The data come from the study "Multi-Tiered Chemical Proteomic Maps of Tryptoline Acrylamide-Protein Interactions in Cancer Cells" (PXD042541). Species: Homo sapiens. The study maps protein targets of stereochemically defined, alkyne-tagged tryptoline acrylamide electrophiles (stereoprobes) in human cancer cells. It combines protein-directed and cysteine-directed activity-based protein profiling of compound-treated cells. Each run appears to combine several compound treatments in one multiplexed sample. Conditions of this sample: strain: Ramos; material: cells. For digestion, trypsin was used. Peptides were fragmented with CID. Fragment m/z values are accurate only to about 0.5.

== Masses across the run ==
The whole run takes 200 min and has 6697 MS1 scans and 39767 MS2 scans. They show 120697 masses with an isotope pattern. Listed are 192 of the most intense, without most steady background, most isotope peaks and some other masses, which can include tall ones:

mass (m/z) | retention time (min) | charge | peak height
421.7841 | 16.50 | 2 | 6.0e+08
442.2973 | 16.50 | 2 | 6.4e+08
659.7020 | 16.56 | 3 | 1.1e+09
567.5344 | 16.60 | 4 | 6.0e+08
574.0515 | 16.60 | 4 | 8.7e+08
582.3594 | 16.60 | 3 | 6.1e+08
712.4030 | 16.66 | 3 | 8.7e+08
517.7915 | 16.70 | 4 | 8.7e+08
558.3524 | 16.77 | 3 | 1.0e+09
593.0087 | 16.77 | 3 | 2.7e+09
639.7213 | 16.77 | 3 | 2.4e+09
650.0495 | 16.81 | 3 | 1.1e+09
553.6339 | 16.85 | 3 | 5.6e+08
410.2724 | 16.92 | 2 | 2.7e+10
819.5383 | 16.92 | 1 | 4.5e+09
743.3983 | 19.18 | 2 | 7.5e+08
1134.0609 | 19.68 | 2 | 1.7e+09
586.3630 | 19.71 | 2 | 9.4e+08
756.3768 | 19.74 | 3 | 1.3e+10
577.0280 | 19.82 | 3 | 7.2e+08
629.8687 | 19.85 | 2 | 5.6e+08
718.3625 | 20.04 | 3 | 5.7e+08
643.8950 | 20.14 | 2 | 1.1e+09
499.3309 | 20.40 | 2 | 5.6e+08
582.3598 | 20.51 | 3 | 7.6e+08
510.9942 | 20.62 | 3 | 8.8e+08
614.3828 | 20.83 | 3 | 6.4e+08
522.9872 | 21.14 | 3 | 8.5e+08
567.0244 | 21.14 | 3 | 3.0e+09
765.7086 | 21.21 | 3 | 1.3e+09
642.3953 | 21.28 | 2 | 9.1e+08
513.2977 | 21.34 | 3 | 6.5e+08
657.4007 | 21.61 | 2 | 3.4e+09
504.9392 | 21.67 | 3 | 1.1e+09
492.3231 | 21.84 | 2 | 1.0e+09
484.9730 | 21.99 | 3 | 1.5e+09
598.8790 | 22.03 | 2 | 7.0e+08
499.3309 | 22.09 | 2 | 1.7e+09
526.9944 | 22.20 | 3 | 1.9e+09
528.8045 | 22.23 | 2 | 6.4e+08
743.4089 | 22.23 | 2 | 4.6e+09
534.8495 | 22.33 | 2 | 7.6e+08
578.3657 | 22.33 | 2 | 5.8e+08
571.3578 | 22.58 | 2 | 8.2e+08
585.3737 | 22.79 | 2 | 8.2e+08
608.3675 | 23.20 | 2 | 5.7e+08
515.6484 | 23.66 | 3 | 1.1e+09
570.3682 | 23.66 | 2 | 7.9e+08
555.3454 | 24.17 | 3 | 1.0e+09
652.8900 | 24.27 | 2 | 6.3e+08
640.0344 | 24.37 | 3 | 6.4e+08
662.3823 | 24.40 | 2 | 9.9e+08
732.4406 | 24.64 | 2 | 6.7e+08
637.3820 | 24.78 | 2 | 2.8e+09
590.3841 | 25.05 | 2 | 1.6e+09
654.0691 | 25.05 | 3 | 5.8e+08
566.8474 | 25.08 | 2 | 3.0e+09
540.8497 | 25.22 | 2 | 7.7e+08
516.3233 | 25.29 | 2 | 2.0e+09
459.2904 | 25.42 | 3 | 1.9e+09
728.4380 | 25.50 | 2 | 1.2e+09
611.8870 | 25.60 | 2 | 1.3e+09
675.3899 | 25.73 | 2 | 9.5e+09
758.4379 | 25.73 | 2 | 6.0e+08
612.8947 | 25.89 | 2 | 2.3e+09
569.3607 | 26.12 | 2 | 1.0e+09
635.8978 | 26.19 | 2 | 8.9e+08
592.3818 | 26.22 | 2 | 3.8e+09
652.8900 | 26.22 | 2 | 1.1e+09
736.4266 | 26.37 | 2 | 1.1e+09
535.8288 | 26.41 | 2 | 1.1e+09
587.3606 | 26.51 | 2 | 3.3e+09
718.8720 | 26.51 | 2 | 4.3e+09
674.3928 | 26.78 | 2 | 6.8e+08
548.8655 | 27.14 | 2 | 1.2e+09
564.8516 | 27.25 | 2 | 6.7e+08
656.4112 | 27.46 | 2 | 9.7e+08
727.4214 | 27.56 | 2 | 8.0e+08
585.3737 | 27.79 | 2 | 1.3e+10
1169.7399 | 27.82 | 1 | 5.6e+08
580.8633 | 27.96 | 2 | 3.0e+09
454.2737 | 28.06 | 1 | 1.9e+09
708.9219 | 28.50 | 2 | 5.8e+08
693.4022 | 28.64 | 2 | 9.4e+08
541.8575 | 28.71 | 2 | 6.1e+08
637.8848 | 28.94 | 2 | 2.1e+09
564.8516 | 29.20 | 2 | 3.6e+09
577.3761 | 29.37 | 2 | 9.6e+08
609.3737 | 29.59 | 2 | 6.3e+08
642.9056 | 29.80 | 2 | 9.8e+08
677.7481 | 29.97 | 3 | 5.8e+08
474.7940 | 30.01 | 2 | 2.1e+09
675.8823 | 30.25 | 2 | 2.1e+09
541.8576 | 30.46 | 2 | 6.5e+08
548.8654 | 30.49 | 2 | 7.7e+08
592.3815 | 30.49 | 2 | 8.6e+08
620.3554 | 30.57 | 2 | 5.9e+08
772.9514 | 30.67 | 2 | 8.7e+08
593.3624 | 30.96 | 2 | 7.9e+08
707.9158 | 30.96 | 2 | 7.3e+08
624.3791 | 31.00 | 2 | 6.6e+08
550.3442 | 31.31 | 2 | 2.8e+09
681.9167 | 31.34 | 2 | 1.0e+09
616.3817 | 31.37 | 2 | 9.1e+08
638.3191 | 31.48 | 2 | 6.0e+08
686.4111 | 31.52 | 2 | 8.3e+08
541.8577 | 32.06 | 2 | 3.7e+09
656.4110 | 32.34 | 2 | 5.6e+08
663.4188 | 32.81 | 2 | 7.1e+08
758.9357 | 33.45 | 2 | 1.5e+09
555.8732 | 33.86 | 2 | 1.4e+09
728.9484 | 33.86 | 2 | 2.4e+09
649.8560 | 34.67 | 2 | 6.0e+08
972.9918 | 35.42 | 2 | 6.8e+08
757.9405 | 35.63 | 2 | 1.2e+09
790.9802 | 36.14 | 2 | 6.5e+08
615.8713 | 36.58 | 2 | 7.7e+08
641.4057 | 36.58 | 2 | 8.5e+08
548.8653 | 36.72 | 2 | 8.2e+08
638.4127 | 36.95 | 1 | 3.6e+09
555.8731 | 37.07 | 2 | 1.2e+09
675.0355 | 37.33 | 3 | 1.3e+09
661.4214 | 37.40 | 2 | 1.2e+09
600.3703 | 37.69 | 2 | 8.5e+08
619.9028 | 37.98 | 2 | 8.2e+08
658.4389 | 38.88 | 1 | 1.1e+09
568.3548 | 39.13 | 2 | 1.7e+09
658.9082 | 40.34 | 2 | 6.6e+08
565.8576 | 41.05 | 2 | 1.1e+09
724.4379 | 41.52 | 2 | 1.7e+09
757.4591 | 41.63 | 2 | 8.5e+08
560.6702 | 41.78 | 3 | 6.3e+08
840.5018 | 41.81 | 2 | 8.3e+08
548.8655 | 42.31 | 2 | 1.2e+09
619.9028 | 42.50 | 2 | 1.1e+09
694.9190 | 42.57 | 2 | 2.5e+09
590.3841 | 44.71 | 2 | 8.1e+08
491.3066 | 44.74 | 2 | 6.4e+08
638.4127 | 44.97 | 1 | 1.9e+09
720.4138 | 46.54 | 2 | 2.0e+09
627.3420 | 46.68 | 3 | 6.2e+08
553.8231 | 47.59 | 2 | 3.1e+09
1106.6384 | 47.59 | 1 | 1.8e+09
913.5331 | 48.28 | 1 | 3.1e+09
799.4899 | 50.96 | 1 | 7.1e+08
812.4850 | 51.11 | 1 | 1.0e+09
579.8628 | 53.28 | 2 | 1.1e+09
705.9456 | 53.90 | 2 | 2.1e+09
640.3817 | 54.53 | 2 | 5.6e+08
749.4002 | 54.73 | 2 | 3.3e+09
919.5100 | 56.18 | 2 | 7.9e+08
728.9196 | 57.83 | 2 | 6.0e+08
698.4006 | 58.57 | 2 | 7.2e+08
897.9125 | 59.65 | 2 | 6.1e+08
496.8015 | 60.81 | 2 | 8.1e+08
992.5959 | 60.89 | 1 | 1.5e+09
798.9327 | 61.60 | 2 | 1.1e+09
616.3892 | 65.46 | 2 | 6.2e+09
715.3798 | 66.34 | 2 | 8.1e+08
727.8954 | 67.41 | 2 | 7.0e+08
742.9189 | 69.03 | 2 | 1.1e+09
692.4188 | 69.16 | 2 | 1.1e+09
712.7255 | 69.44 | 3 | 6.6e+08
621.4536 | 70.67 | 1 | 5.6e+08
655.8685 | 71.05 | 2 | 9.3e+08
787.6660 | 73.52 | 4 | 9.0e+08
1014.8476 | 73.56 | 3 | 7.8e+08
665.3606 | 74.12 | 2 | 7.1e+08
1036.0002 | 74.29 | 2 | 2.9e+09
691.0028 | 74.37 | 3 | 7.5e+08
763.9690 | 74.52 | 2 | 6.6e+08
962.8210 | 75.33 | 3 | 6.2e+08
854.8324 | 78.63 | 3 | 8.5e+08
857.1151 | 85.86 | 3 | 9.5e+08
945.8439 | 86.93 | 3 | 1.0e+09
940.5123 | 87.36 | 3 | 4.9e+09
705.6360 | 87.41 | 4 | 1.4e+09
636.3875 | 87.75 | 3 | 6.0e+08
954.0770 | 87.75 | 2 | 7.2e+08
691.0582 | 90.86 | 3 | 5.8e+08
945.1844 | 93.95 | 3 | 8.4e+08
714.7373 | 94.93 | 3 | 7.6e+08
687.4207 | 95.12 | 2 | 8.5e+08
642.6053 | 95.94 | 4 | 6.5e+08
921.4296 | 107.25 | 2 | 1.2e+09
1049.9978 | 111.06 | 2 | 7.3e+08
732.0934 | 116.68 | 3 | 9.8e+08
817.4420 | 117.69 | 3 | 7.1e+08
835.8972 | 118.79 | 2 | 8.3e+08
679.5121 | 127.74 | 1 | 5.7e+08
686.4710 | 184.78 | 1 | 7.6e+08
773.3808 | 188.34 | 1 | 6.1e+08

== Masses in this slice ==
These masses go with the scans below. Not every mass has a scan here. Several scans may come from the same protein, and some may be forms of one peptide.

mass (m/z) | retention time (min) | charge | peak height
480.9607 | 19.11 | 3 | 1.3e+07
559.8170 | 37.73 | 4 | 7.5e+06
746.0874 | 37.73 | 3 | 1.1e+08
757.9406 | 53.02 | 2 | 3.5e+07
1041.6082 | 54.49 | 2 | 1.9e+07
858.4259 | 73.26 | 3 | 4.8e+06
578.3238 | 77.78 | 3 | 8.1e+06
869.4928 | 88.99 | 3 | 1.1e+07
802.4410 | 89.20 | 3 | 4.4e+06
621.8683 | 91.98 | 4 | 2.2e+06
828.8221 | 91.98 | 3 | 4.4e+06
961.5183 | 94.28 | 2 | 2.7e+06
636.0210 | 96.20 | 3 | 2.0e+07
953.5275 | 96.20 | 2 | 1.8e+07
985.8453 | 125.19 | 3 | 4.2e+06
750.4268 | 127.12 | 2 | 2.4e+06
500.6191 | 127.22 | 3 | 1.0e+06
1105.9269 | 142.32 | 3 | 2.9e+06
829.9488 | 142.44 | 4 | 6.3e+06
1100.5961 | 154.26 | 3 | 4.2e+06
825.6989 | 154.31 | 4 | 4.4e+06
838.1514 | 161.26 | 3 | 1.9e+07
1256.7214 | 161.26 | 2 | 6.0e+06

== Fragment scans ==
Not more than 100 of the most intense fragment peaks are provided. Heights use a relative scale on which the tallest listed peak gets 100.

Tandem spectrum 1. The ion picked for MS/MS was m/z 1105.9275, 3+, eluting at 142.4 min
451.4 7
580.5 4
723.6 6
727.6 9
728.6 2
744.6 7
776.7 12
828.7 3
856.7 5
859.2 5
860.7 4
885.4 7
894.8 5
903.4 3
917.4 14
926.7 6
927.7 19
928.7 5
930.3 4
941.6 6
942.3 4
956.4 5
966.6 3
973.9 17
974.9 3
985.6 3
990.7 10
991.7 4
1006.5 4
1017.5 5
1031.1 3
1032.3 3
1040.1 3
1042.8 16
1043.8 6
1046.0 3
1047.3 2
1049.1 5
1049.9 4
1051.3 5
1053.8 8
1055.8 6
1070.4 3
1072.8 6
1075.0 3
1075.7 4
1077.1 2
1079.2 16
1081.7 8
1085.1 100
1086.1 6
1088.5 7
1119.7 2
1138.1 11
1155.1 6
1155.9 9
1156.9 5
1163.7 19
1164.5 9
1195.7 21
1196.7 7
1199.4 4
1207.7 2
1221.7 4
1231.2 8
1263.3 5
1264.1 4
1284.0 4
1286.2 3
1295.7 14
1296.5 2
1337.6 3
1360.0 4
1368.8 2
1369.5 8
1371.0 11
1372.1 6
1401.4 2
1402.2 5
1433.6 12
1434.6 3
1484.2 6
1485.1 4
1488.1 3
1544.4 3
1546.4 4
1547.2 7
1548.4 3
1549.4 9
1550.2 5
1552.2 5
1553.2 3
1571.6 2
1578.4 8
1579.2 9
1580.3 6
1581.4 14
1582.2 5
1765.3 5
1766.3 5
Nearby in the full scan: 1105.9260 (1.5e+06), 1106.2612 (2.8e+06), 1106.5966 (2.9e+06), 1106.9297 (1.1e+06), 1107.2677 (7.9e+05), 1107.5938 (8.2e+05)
Match: [TMTpro]-M[Oxidation]FFEDEK[TMTpro]PALLSQIDAEFEK[TMTpro]
Probability: 99%
From: Cytoskeleton-associated protein 5 (CKAP5, Q14008)
Fragment annotation: 727.6 [y3+], 856.7 [y4+], 917.4 [b10++], 927.7 [y5+], 928.7 [y5+ 13C], 973.9 [b11++], 990.7 [b5+], 991.7 [b5+ 13C], 1017.5 [b12++], 1042.8 [y6+], 1043.8 [y6+ 13C], 1119.7 [b6+], 1138.1 [b14++], 1155.9 [y7+], 1156.9 [y7+ 13C], 1163.7 [y15++], 1284.0 [y8+], 1295.7 [b17++], 1371.0 [y9+], 1372.1 [y9+ 13C], 1433.6 [b19++], 1484.2 [y10+], 1485.1 [y10+ 13C], 1552.2 [b7+], 1553.2 [b7+ 13C], 1765.3 [y13+], 1766.3 [y13+ 13C]

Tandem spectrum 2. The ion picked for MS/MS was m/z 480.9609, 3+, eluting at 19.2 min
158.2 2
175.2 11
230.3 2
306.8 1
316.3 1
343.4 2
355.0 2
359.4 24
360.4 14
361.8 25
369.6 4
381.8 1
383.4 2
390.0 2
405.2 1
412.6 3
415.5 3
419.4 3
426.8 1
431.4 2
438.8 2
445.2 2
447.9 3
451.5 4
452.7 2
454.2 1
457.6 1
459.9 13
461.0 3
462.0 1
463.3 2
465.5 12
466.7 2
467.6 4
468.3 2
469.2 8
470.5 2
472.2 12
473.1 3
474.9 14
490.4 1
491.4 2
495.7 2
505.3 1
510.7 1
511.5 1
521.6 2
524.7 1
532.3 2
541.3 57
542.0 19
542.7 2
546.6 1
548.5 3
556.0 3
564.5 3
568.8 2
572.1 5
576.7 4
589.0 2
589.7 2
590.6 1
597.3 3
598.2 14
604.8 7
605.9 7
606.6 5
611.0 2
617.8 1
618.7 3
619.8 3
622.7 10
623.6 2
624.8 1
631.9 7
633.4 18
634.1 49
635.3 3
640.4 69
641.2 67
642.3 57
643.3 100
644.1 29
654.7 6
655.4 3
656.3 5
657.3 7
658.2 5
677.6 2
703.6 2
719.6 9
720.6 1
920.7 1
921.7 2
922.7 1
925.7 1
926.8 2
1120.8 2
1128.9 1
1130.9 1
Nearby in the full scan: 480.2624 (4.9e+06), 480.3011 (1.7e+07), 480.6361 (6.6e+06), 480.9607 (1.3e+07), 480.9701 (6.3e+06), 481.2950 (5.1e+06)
Match: [TMTpro]-SVLDK[TMTpro]DR
Probability: 40%
Runners-up: another sequence or form, 60%
From: E3 ubiquitin-protein ligase COP1 (COP1, Q8NHY2) (or a close relative), if the peptide is right
Fragment annotation: 175.2 [y1+], 361.8 [y3++], 419.4 [y4++], 491.4 [b2+], 634.1 [b6++], 719.6 [b4+], 720.6 [b4+ 13C]

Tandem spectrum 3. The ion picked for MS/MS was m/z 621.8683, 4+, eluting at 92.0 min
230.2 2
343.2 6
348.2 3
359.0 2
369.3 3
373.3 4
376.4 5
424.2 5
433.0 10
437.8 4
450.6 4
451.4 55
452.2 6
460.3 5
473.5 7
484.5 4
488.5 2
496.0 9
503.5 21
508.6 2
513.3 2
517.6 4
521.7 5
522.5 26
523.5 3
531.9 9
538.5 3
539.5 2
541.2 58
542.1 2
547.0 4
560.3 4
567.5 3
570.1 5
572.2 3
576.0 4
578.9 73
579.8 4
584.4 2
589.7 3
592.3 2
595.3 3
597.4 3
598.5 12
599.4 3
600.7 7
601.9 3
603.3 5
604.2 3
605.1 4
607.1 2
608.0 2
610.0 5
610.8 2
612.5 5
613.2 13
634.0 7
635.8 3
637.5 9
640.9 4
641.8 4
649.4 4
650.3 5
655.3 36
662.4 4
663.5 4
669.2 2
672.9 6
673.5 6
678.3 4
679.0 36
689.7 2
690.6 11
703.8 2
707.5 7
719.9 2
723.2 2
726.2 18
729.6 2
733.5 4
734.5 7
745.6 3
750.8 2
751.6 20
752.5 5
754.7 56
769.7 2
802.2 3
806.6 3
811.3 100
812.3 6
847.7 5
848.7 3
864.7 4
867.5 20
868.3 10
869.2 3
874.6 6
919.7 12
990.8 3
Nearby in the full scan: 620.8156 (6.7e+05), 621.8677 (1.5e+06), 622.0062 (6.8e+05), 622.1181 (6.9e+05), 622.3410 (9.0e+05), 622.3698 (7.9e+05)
Match: [TMTpro]-K[TMTpro]EGLDEVAGIINDAK[TMTpro]
Probability: 99%
From: Cytoskeleton-associated protein 5 (CKAP5, Q14008)
Fragment annotation: 433.0 [y5++], 451.4 [y1+], 452.2 [y1+ 13C], 522.5 [y2+], 523.5 [y2+ 13C], 637.5 [y3+], 690.6 [b7++], 726.2 [b8++], 751.6 [y4+], 752.5 [y4+ 13C], 754.7 [b9++], 811.3 [b10++], 864.7 [y5+], 867.5 [b11++]

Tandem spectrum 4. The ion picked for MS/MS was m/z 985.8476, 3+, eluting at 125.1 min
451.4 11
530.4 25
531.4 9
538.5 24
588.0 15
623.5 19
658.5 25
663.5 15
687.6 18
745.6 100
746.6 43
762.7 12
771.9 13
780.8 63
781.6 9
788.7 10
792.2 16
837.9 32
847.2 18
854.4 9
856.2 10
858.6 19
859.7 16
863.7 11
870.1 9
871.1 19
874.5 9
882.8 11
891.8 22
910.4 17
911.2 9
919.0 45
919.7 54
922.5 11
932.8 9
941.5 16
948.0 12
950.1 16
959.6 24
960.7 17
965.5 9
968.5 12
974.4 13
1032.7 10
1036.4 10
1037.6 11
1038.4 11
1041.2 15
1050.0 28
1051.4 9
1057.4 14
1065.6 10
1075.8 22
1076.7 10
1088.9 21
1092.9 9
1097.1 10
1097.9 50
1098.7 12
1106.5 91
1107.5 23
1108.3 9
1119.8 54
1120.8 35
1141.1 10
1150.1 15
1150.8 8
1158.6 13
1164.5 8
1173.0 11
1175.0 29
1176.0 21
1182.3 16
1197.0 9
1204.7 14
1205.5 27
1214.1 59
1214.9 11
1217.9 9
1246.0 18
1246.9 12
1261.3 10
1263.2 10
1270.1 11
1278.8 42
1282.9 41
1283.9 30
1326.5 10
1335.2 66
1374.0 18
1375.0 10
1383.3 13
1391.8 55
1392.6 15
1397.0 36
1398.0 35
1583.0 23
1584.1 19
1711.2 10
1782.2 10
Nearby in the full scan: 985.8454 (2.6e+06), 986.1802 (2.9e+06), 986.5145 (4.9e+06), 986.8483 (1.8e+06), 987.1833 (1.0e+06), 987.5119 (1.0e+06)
Match: VDK[TMTpro]DAELVAQWNYC[Carbamidomethyl]TLSQEILR
Probability: 99%
From: Replication termination factor 2 (RTF2, Q9BY42)
Fragment annotation: 530.4 [y4+], 531.4 [y4+ 13C], 538.5 [b7++], 588.0 [b8++], 623.5 [b9++], 658.5 [y5+], 687.6 [b10++], 745.6 [y6+], 746.6 [y6+ 13C], 762.7 [b4+], 780.8 [b11++], 792.2 [y12++], 837.9 [b12++], 856.2 [y13++], 858.6 [y7+], 891.8 [y14++], 919.0 [b13++], 959.6 [y8+], 960.7 [y8+ 13C], 1050.0 [b15++], 1075.8 [b7+], 1076.7 [b7+ 13C], 1097.9 [y18++], 1106.5 [b16++], 1119.8 [y9+], 1120.8 [y9+ 13C], 1150.1 [b17++], 1175.0 [b8+], 1176.0 [b8+ 13C], 1214.1 [b18++], 1246.0 [b9+], 1246.9 [b9+ 13C], 1282.9 [y10+], 1283.9 [y10+ 13C], 1374.0 [b10+], 1375.0 [b10+ 13C], 1397.0 [y11+], 1398.0 [y11+ 13C], 1583.0 [y12+], 1584.1 [y12+ 13C], 1711.2 [y13+], 1782.2 [y14+]

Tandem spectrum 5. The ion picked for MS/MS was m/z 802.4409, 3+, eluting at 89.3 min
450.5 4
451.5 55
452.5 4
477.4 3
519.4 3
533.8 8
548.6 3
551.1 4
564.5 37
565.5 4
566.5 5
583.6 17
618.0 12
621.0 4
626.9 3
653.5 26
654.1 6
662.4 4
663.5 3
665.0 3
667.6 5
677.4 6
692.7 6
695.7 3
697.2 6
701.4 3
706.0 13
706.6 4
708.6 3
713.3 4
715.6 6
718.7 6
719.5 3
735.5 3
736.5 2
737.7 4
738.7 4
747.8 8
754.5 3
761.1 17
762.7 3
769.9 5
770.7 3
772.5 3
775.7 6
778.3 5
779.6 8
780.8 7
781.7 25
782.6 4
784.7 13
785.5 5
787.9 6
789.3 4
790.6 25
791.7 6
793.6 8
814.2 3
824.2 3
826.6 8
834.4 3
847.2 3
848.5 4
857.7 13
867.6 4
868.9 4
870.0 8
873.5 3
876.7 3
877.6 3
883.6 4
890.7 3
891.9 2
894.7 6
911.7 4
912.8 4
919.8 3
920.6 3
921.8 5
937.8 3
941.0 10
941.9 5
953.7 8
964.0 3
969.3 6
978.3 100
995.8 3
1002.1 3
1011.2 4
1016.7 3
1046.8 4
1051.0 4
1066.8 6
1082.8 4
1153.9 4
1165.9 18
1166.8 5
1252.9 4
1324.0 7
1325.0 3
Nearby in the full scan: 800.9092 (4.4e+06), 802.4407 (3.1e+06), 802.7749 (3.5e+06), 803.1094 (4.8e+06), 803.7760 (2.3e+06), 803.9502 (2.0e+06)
Match: [TMTpro]-FVSGEEIVSASTDSQLK[TMTpro]
Probability: 99%
From: E3 ubiquitin-protein ligase COP1 (COP1, Q8NHY2)
Fragment annotation: 451.5 [y1+], 564.5 [y2+], 565.5 [y2+ 13C], 583.6 [b8++], 618.0 [b9-H2O++], 653.5 [b10-H2O++], 706.0 [b11++], 747.8 [b12-H2O++], 779.6 [y4+], 857.7 [b14++], 894.7 [y5+], 953.7 [b6+], 978.3 [b16++], 1082.8 [y7+], 1153.9 [y8+], 1165.9 [b8+], 1166.8 [b8+ 13C]

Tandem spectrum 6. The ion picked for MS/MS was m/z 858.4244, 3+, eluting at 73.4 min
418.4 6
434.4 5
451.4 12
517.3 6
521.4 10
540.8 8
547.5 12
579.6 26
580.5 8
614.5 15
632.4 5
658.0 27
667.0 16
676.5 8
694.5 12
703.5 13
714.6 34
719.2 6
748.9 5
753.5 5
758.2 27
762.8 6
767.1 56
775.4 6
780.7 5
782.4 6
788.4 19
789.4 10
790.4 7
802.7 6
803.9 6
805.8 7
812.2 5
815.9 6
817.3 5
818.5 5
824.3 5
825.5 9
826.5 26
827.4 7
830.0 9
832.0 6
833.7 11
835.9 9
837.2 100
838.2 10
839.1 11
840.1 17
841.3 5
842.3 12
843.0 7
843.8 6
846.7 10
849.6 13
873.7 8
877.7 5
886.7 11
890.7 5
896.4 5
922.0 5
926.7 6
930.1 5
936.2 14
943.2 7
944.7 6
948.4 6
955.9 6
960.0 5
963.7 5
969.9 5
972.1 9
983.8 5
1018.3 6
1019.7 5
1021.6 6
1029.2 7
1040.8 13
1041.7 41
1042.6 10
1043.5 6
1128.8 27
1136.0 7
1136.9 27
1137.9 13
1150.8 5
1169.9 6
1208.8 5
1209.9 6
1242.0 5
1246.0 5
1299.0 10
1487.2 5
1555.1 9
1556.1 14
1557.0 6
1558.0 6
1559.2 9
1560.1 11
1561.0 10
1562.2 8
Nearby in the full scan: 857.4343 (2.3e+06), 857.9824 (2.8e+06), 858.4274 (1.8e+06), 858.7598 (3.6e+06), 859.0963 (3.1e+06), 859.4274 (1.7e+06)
Match: [TMTpro]-HNYYESFSLSPAAVADNVER
Probability: 99%
From: Bifunctional arginine demethylase and lysyl-hydroxylase JMJD6 (JMJD6, Q6NYC1)
Fragment annotation: 517.3 [y4+], 521.4 [y10++], 614.5 [y5-H2O+ or b7-H2O++], 632.4 [y5+], 667.0 [b8++], 703.5 [y6+], 714.6 [b9-H2O++], 758.2 [b10-H2O++], 767.1 [b10++], 802.7 [y7+], 842.3 [b12-H2O++], 846.7 [y16++], 873.7 [y8+], 886.7 [b13++], 926.7 [y9-H2O+], 936.2 [b14++], 944.7 [y9+], 1029.2 [b16++], 1041.7 [y10+], 1042.6 [y10+ 13C], 1128.8 [y11+], 1242.0 [y12+]

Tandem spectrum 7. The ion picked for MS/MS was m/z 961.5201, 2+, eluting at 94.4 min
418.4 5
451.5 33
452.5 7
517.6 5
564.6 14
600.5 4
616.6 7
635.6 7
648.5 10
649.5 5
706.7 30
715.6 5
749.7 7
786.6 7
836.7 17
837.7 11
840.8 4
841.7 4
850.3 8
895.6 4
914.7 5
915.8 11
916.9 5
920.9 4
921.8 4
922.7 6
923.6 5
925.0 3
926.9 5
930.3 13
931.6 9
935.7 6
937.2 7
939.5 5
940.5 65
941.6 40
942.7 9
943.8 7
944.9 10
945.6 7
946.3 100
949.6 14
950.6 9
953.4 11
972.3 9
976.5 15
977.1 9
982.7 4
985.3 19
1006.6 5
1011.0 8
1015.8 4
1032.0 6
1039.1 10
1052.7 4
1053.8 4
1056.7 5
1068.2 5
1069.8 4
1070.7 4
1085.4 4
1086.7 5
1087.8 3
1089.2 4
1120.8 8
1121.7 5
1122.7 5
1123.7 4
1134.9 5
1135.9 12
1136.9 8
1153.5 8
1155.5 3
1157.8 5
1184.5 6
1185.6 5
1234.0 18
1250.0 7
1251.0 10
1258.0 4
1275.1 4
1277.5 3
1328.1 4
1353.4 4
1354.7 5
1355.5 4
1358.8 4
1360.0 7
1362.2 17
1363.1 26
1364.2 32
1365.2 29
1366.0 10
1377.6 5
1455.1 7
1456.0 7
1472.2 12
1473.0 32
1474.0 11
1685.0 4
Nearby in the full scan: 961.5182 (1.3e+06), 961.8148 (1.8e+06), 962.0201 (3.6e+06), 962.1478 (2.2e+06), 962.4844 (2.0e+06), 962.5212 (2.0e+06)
Match: NQSETLNWLSNAIK[TMTpro]
Probability: 99%
From: Cytoskeleton-associated protein 5 (CKAP5, Q14008)
Fragment annotation: 451.5 [y1+], 452.5 [y1+ 13C], 564.6 [y2+], 635.6 [y3+], 749.7 [y4+], 836.7 [y5+], 837.7 [y5+ 13C], 949.6 [y6+], 950.6 [y6+ 13C], 1086.7 [b9+], 1087.8 [b9+ 13C], 1135.9 [y7+], 1136.9 [y7+ 13C], 1250.0 [y8+], 1358.8 [b12+], 1363.1 [y9+]

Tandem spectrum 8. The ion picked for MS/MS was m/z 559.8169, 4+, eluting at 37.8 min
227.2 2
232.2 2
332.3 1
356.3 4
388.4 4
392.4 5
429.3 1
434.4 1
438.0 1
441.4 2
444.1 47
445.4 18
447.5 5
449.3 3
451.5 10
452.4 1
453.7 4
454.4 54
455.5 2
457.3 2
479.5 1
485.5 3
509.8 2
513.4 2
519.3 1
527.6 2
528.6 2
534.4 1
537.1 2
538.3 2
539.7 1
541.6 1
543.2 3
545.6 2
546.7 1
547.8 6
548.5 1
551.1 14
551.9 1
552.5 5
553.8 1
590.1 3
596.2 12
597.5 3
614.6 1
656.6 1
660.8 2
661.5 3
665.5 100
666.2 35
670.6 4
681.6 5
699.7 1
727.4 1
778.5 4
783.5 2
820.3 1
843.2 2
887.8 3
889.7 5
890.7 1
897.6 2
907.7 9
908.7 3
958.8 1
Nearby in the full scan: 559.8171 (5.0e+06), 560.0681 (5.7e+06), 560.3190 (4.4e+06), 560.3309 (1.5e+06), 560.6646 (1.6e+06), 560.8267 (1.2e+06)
Match: [TMTpro]-EYWNK[TMTpro]PEETK[TMTpro]
Probability: 99%
From: Malonate--CoA ligase ACSF3, mitochondrial (ACSF3, Q4G176)
Fragment annotation: 445.4 [y5-H2O++], 451.5 [y1+], 452.4 [y1+ 13C], 454.4 [y5++], 552.5 [y2+], 597.5 [b2+], 661.5 [y6-H2O++], 665.5 [b5++], 670.6 [y6++], 681.6 [y3+], 778.5 [b7++], 783.5 [b3+], 843.2 [b8++], 907.7 [y5+], 908.7 [y5+ 13C]

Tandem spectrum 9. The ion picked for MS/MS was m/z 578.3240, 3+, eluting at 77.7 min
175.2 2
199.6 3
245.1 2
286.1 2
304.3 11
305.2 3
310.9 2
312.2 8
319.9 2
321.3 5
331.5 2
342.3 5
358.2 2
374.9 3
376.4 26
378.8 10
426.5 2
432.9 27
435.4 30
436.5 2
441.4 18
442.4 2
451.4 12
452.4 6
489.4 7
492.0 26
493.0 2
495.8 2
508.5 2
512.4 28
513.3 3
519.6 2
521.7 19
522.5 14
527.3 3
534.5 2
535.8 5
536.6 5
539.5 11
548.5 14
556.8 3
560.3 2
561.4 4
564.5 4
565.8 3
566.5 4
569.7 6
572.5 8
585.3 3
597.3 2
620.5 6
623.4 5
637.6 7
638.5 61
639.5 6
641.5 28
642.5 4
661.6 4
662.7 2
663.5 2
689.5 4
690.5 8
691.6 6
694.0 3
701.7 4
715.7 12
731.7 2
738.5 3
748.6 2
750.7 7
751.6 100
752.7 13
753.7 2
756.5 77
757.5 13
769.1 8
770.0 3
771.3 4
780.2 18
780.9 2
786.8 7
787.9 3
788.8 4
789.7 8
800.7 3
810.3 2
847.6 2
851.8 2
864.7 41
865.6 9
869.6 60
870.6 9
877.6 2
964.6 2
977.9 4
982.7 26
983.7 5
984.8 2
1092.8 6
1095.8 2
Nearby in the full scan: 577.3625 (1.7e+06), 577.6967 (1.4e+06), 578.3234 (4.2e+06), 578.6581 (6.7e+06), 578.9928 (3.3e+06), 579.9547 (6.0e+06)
Match: [TMTpro]-FSVIILDEAHER
Probability: 99%
From: Probable ATP-dependent RNA helicase DHX40 (DHX40, Q8IX18)
Fragment annotation: 175.2 [y1+], 304.3 [y2+], 376.4 [b4++], 378.8 [y6++], 435.4 [y7++], 441.4 [y3+], 442.4 [y3+ 13C], 489.4 [b6++], 492.0 [y8++], 512.4 [y4+], 513.3 [y4+ 13C], 539.5 [b2+], 548.5 [y9++], 620.5 [b3-H2O+], 623.4 [y5-H2O+], 638.5 [b3+], 639.5 [b3+ 13C], 641.5 [y5+ or y11++], 715.7 [b10++], 751.6 [b4+], 752.7 [b4+ 13C], 756.5 [y6+], 757.5 [y6+ 13C], 780.2 [b11++], 864.7 [b5+], 865.6 [b5+ 13C], 869.6 [y7+], 870.6 [y7+ 13C], 977.9 [b6+], 982.7 [y8+], 983.7 [y8+ 13C], 1092.8 [b7+], 1095.8 [y9+]

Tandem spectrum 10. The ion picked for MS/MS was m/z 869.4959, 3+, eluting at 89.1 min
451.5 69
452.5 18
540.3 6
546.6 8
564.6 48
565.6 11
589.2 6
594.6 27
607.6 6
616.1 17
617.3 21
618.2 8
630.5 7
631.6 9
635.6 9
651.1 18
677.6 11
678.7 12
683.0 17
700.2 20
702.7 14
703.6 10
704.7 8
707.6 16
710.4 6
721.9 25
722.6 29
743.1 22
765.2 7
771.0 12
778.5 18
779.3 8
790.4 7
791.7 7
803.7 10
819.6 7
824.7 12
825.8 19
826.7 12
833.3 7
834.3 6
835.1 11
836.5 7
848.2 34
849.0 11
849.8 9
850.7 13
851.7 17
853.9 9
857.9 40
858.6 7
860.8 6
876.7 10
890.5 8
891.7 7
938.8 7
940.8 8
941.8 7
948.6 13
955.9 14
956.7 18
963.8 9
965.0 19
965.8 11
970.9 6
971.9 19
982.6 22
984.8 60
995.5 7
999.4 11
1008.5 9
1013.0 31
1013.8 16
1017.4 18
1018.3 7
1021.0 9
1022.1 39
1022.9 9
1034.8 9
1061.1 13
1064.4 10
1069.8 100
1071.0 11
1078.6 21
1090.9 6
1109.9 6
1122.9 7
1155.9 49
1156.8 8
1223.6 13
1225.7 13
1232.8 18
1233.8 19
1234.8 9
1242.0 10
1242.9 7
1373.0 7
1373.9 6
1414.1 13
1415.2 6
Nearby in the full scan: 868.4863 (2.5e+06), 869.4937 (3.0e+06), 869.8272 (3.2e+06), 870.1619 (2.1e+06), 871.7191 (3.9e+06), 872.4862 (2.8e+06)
Match: [TMTpro]-ALPDGESNVLIAANSQGTIK[TMTpro]
Probability: 90%
From: E3 ubiquitin-protein ligase COP1 (COP1, Q8NHY2)
Fragment annotation: 451.5 [y1+], 452.5 [y1+ 13C], 564.6 [y2+], 565.6 [y2+ 13C], 651.1 [b10++], 707.6 [b11++], 722.6 [y4+], 743.1 [b12++], 778.5 [b13++], 850.7 [y5+], 860.8 [y14++], 971.9 [b17++], 1013.0 [b18-H2O++], 1022.1 [b18++], 1069.8 [b19-H2O++], 1122.9 [y8+], 1414.1 [b11+], 1415.2 [b11+ 13C]

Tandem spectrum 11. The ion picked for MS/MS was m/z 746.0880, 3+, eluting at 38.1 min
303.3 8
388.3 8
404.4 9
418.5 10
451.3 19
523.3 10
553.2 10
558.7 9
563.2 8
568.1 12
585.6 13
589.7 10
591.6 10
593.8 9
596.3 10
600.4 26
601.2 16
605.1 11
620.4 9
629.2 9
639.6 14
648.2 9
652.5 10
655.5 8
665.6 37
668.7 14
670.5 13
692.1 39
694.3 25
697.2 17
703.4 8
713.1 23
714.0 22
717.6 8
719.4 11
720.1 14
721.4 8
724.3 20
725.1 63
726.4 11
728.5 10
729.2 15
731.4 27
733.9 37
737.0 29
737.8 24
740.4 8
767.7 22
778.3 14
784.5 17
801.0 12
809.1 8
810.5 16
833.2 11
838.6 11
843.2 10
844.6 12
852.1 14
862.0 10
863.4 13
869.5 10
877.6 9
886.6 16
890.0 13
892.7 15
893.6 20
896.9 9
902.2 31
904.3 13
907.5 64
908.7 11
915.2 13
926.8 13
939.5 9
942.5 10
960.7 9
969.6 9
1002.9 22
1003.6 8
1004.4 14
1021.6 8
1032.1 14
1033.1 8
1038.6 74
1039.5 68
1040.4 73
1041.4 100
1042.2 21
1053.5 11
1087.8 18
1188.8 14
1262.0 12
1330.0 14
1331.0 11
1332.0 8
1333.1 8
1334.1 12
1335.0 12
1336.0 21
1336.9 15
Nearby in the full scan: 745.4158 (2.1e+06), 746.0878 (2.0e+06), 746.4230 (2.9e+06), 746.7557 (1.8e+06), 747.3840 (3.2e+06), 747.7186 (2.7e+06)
Same neutral mass as scan 8, at another charge and at about the same time. Recurring here: scan 8's b5++, b8++, y1+, y5+ and y6++.
Match: [TMTpro]-EYWNK[TMTpro]PEETK[TMTpro]
Probability: 90%
From: Malonate--CoA ligase ACSF3, mitochondrial (ACSF3, Q4G176)
Fragment annotation: 451.3 [y1+], 665.6 [b5++], 670.5 [y6++], 740.4 [parent-H2O+++], 810.5 [y4+], 843.2 [b8++], 902.2 [y9++], 907.5 [y5+], 908.7 [y5+ 13C]

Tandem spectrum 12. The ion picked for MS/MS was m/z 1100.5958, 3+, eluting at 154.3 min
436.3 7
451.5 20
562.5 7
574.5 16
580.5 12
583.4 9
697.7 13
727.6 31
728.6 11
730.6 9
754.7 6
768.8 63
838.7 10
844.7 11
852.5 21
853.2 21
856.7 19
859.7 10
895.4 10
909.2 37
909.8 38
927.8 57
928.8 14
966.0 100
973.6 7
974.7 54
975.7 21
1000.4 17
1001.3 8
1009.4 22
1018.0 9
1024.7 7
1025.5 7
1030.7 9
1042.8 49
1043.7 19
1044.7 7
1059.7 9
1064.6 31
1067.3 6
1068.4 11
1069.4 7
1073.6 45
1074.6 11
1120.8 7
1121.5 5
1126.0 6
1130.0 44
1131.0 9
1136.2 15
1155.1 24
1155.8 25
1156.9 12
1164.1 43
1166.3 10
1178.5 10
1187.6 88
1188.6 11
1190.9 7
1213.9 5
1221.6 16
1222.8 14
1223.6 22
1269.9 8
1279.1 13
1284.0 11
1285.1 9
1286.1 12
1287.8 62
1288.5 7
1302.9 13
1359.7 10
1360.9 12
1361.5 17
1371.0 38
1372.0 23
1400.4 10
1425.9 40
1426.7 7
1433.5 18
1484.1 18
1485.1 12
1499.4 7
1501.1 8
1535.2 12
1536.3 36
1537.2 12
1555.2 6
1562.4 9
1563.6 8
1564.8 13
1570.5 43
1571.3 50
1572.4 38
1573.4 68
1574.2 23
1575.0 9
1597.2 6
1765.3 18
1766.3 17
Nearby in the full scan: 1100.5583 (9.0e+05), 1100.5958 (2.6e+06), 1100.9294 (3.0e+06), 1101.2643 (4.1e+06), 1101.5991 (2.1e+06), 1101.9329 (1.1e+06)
Against scan 1, this peptide measures about 16.00 Da lighter. Recurring here: scan 1's y5+, y6+, y7+, y8+, y9+, y10+, y13+ and y15++. Moved by the same mass, divided by the ion's charge: that scan's b5+ to 974.7, b10++ to 909.2, b11++ to 966.0, b12++ to 1009.4, b14++ to 1130.0.
Match: [TMTpro]-MFFEDEK[TMTpro]PALLSQIDAEFEK[TMTpro]
Probability: 99%
From: Cytoskeleton-associated protein 5 (CKAP5, Q14008)
Fragment annotation: 436.3 [b1+], 451.5 [y1+], 562.5 [y2-H2O+], 580.5 [y2+], 583.4 [b2+], 727.6 [y3+], 728.6 [y3+ 13C], 730.6 [b3+], 768.8 [b7++], 838.7 [y4-H2O+], 856.7 [y4+], 859.7 [b4+], 909.2 [b10++], 927.8 [y5+], 928.8 [y5+ 13C], 966.0 [b11++], 974.7 [b5+], 975.7 [b5+ 13C], 1000.4 [b12-H2O++], 1009.4 [b12++], 1024.7 [y6-H2O+], 1042.8 [y6+], 1043.7 [y6+ 13C], 1073.6 [b13++], 1120.8 [b14-H2O++], 1130.0 [b14++], 1155.8 [y7+], 1156.9 [y7+ 13C], 1164.1 [y15++], 1178.5 [b15-H2O++], 1187.6 [b15++], 1213.9 [b16-H2O++], 1221.6 [y16++], 1284.0 [y8+], 1285.1 [y8+ 13C], 1286.1 [y17++], 1359.7 [y18++], 1360.9 [b18++], 1371.0 [y9+], 1372.0 [y9+ 13C], 1484.1 [y10+], 1485.1 [y10+ 13C], 1597.2 [y11+], 1765.3 [y13+], 1766.3 [y13+ 13C]

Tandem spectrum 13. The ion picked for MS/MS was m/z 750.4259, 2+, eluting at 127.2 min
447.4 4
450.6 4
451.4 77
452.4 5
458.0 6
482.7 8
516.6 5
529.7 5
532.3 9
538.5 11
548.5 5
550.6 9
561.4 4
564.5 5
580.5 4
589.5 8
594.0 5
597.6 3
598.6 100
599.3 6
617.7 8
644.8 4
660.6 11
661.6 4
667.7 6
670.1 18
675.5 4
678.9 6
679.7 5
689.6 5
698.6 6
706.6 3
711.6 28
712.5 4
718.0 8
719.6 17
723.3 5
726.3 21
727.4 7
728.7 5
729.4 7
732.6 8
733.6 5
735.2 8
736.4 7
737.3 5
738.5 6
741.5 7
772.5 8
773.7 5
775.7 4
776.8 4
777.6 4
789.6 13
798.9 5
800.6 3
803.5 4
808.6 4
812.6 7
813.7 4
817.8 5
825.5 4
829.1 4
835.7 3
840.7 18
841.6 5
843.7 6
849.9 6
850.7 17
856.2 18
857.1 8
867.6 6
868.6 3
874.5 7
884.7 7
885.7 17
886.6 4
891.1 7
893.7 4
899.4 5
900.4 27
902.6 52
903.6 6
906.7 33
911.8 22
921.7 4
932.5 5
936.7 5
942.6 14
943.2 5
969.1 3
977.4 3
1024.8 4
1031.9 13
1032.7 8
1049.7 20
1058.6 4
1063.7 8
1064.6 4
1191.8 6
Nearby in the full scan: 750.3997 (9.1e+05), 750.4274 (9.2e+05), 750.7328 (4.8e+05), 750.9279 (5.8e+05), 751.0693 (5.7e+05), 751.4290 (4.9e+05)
Match: VNDFLAEIFK[TMTpro]
Probability: 99%
From: Cytoskeleton-associated protein 5 (CKAP5, Q14008)
Fragment annotation: 451.4 [y1+], 452.4 [y1+ 13C], 580.5 [y2-H2O+], 589.5 [b5+], 598.6 [y2+], 660.6 [b6+], 661.6 [b6+ 13C], 711.6 [y3+], 712.5 [y3+ 13C], 772.5 [b7-NH3+], 789.6 [b7+], 840.7 [y4+], 841.6 [y4+ 13C], 893.7 [y5-H2O+], 902.6 [b8+], 903.6 [b8+ 13C], 911.8 [y5+], 1024.8 [y6+], 1049.7 [b9+]

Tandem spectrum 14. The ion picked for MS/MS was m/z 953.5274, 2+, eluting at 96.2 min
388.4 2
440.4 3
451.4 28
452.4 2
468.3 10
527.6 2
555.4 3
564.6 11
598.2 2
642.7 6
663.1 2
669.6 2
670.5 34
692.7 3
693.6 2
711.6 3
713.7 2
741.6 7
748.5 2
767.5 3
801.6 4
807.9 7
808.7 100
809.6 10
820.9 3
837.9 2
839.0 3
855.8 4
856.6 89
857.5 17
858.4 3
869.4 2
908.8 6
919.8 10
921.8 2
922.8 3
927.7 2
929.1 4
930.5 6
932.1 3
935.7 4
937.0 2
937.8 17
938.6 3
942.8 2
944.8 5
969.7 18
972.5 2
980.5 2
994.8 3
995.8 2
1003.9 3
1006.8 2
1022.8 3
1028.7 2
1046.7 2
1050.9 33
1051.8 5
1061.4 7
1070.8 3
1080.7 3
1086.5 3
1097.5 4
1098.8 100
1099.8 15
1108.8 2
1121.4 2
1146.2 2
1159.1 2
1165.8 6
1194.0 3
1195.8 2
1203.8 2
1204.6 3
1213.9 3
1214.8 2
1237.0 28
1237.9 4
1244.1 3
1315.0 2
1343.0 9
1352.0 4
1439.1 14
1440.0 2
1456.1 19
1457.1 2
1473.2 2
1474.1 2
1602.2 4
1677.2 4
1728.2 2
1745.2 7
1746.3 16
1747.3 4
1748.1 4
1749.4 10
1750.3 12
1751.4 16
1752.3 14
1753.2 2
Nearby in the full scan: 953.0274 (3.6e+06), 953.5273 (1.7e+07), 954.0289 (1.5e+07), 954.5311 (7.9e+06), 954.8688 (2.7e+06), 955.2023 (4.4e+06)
Match: [TMTpro]-YSDADIEPFLK[TMTpro]
Probability: 99%
From: Cytoskeleton-associated protein 5 (CKAP5, Q14008)
Fragment annotation: 451.4 [y1+], 452.4 [y1+ 13C], 468.3 [b1+], 527.6 [a2+], 564.6 [y2+], 670.5 [b3+], 711.6 [y3+], 713.7 [a4+], 741.6 [b4+], 808.7 [y4+], 809.6 [y4+ 13C], 856.6 [b5+], 857.5 [b5+ 13C], 919.8 [y5-H2O+], 937.8 [y5+], 938.6 [y5+ 13C], 944.8 [parent-H2O++], 969.7 [b6+], 1050.9 [y6+], 1051.8 [y6+ 13C], 1070.8 [a7+], 1080.7 [b7-H2O+], 1098.8 [b7+], 1099.8 [b7+ 13C], 1165.8 [y7+], 1195.8 [b8+], 1237.0 [y8+], 1237.9 [y8+ 13C], 1343.0 [b9+], 1352.0 [y9+], 1439.1 [y10+], 1440.0 [y10+ 13C], 1456.1 [b10+], 1457.1 [b10+ 13C]

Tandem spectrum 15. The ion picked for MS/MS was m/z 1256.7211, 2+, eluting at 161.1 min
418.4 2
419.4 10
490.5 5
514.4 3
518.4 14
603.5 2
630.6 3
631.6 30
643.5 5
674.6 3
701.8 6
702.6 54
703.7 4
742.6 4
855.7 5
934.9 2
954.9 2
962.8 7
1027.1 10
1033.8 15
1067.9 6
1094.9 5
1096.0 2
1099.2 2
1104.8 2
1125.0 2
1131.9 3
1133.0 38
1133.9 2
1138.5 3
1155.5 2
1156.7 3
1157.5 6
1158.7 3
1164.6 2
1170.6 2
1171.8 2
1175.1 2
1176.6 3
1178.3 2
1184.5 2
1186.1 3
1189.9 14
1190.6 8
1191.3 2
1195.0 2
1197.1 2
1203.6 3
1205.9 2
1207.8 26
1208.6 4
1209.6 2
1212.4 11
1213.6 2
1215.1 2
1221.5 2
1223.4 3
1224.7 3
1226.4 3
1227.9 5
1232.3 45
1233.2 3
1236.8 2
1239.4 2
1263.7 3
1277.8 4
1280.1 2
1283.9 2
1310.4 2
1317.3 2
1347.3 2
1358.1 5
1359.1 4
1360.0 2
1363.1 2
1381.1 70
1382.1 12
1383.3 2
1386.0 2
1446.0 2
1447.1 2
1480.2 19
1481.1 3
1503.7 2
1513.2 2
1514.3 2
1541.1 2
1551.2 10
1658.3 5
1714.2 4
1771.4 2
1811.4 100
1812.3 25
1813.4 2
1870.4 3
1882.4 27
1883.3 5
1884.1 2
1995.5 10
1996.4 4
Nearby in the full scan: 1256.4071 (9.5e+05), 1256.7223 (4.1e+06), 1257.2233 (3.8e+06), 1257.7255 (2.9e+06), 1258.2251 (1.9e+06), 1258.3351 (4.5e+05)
Match: [TMTpro]-NVLAPYAVPSELVLVEEIPR
Probability: 99%
From: Malonate--CoA ligase ACSF3, mitochondrial (ACSF3, Q4G176)
Fragment annotation: 419.4 [b1+], 490.5 [a2+], 514.4 [y4+], 518.4 [b2+], 631.6 [b3+], 643.5 [y5+], 674.6 [a4+], 702.6 [b4+], 703.7 [b4+ 13C], 742.6 [y6+], 855.7 [y7+], 934.9 [a6+], 954.9 [y8+], 962.8 [b6+], 1033.8 [b7+], 1067.9 [y9+], 1133.0 [b8+], 1133.9 [b8+ 13C], 1381.1 [y12+], 1382.1 [y12+ 13C], 1446.0 [b11+], 1480.2 [y13+], 1481.1 [y13+ 13C], 1551.2 [y14+], 1658.3 [b13+], 1714.2 [y15+], 1771.4 [b14+], 1811.4 [y16+], 1812.3 [y16+ 13C], 1870.4 [b15+], 1882.4 [y17+], 1883.3 [y17+ 13C], 1995.5 [y18+], 1996.4 [y18+ 13C]

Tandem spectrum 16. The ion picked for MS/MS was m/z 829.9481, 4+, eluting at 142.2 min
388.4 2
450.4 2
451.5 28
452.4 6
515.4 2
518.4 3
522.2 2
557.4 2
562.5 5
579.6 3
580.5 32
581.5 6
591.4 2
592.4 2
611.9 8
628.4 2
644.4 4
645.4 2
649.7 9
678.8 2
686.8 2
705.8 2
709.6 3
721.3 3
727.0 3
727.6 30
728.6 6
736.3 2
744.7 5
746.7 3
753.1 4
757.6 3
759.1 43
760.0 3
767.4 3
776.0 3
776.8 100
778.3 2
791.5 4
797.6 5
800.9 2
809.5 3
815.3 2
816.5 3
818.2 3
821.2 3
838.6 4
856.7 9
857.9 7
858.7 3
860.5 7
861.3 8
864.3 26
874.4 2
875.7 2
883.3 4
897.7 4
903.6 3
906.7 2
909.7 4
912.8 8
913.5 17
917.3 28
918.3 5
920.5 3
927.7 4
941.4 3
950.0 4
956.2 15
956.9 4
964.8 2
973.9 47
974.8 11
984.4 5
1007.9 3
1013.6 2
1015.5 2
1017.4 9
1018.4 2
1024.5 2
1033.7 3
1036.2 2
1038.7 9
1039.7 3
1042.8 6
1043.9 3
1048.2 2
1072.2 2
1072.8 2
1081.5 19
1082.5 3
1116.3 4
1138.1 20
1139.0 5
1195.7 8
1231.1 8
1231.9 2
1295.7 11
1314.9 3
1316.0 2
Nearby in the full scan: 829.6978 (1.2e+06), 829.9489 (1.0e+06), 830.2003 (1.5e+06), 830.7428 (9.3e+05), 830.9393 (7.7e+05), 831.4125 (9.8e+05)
Match: [TMTpro]-M[Oxidation]FFEDEK[TMTpro]PALLSQIDAEFEK[TMTpro] selected as M+1
Probability: 60%
Runners-up: [TMTpro]-M[Oxidation]FFEDEK[TMTpro]PALLSQ[Deamidated]IDAEFEK[TMTpro], 40%
Deamidation and a 13C precursor both add about 1 Da.
From: Cytoskeleton-associated protein 5 (CKAP5, Q14008)
Fragment annotation (best match): 451.5 [y1+], 580.5 [y2+], 727.6 [y3+], 776.8 [b7++], 856.7 [y4+], 875.7 [b4+], 917.3 [b10++], 927.7 [y5+], 973.9 [b11++], 1017.4 [b12++], 1042.8 [y6+], 1043.9 [y6+ 13C], 1081.5 [b13++], 1138.1 [b14++], 1231.1 [b16++]

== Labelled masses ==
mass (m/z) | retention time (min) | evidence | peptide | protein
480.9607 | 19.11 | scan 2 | [TMTpro]-SVLDK[TMTpro]DR (only a guess) | COP1 (or a close relative), if the peptide is right
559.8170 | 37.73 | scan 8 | [TMTpro]-EYWNK[TMTpro]PEETK[TMTpro] | ACSF3
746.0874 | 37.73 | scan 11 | [TMTpro]-EYWNK[TMTpro]PEETK[TMTpro] | ACSF3
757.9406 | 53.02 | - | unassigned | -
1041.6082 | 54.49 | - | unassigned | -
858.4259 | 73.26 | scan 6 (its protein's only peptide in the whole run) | [TMTpro]-HNYYESFSLSPAAVADNVER | JMJD6 (rests on one peptide)
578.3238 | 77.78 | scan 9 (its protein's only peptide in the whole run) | [TMTpro]-FSVIILDEAHER | DHX40 (rests on one peptide)
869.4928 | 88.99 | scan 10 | [TMTpro]-ALPDGESNVLIAANSQGTIK[TMTpro] | COP1
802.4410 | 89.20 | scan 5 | [TMTpro]-FVSGEEIVSASTDSQLK[TMTpro] | COP1
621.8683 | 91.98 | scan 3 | [TMTpro]-K[TMTpro]EGLDEVAGIINDAK[TMTpro] | CKAP5
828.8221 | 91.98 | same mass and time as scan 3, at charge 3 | [TMTpro]-K[TMTpro]EGLDEVAGIINDAK[TMTpro] | CKAP5
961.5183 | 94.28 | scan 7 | NQSETLNWLSNAIK[TMTpro] | CKAP5
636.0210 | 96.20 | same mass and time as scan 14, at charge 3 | [TMTpro]-YSDADIEPFLK[TMTpro] | CKAP5
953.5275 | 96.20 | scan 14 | [TMTpro]-YSDADIEPFLK[TMTpro] | CKAP5
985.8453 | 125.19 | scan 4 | VDK[TMTpro]DAELVAQWNYC[Carbamidomethyl]TLSQEILR | RTF2
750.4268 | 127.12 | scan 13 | VNDFLAEIFK[TMTpro] | CKAP5
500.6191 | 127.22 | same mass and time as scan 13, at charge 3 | VNDFLAEIFK[TMTpro] | CKAP5
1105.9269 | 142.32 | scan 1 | [TMTpro]-M[Oxidation]FFEDEK[TMTpro]PALLSQIDAEFEK[TMTpro] | CKAP5
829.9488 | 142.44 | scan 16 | [TMTpro]-M[Oxidation]FFEDEK[TMTpro]PALLSQIDAEFEK[TMTpro] selected as M+1 (uncertain) | CKAP5
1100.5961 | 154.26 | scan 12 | [TMTpro]-MFFEDEK[TMTpro]PALLSQIDAEFEK[TMTpro] | CKAP5
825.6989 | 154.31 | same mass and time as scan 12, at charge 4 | [TMTpro]-MFFEDEK[TMTpro]PALLSQIDAEFEK[TMTpro] | CKAP5
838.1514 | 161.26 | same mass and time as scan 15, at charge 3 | [TMTpro]-NVLAPYAVPSELVLVEEIPR | ACSF3
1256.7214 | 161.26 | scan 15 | [TMTpro]-NVLAPYAVPSELVLVEEIPR | ACSF3

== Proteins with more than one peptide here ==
- Scans 1, 3, 7, 12, 13, 14 and 16: 5 peptides of Cytoskeleton-associated protein 5 (CKAP5, Q14008). These scans cover residues 731-744, 792-811, 878-892, 1829-1838 and 1860-1870 of its 2032 residues.
- Scans 5 and 10: 2 peptides of E3 ubiquitin-protein ligase COP1 (COP1, Q8NHY2). These scans cover residues 607-623 and 707-726 of its 731 residues. Scan 2 may belong here too.
- Scans 8, 11 and 15: 2 peptides of Malonate--CoA ligase ACSF3, mitochondrial (ACSF3, Q4G176). These scans cover residues 435-444 and 539-558 of its 576 residues.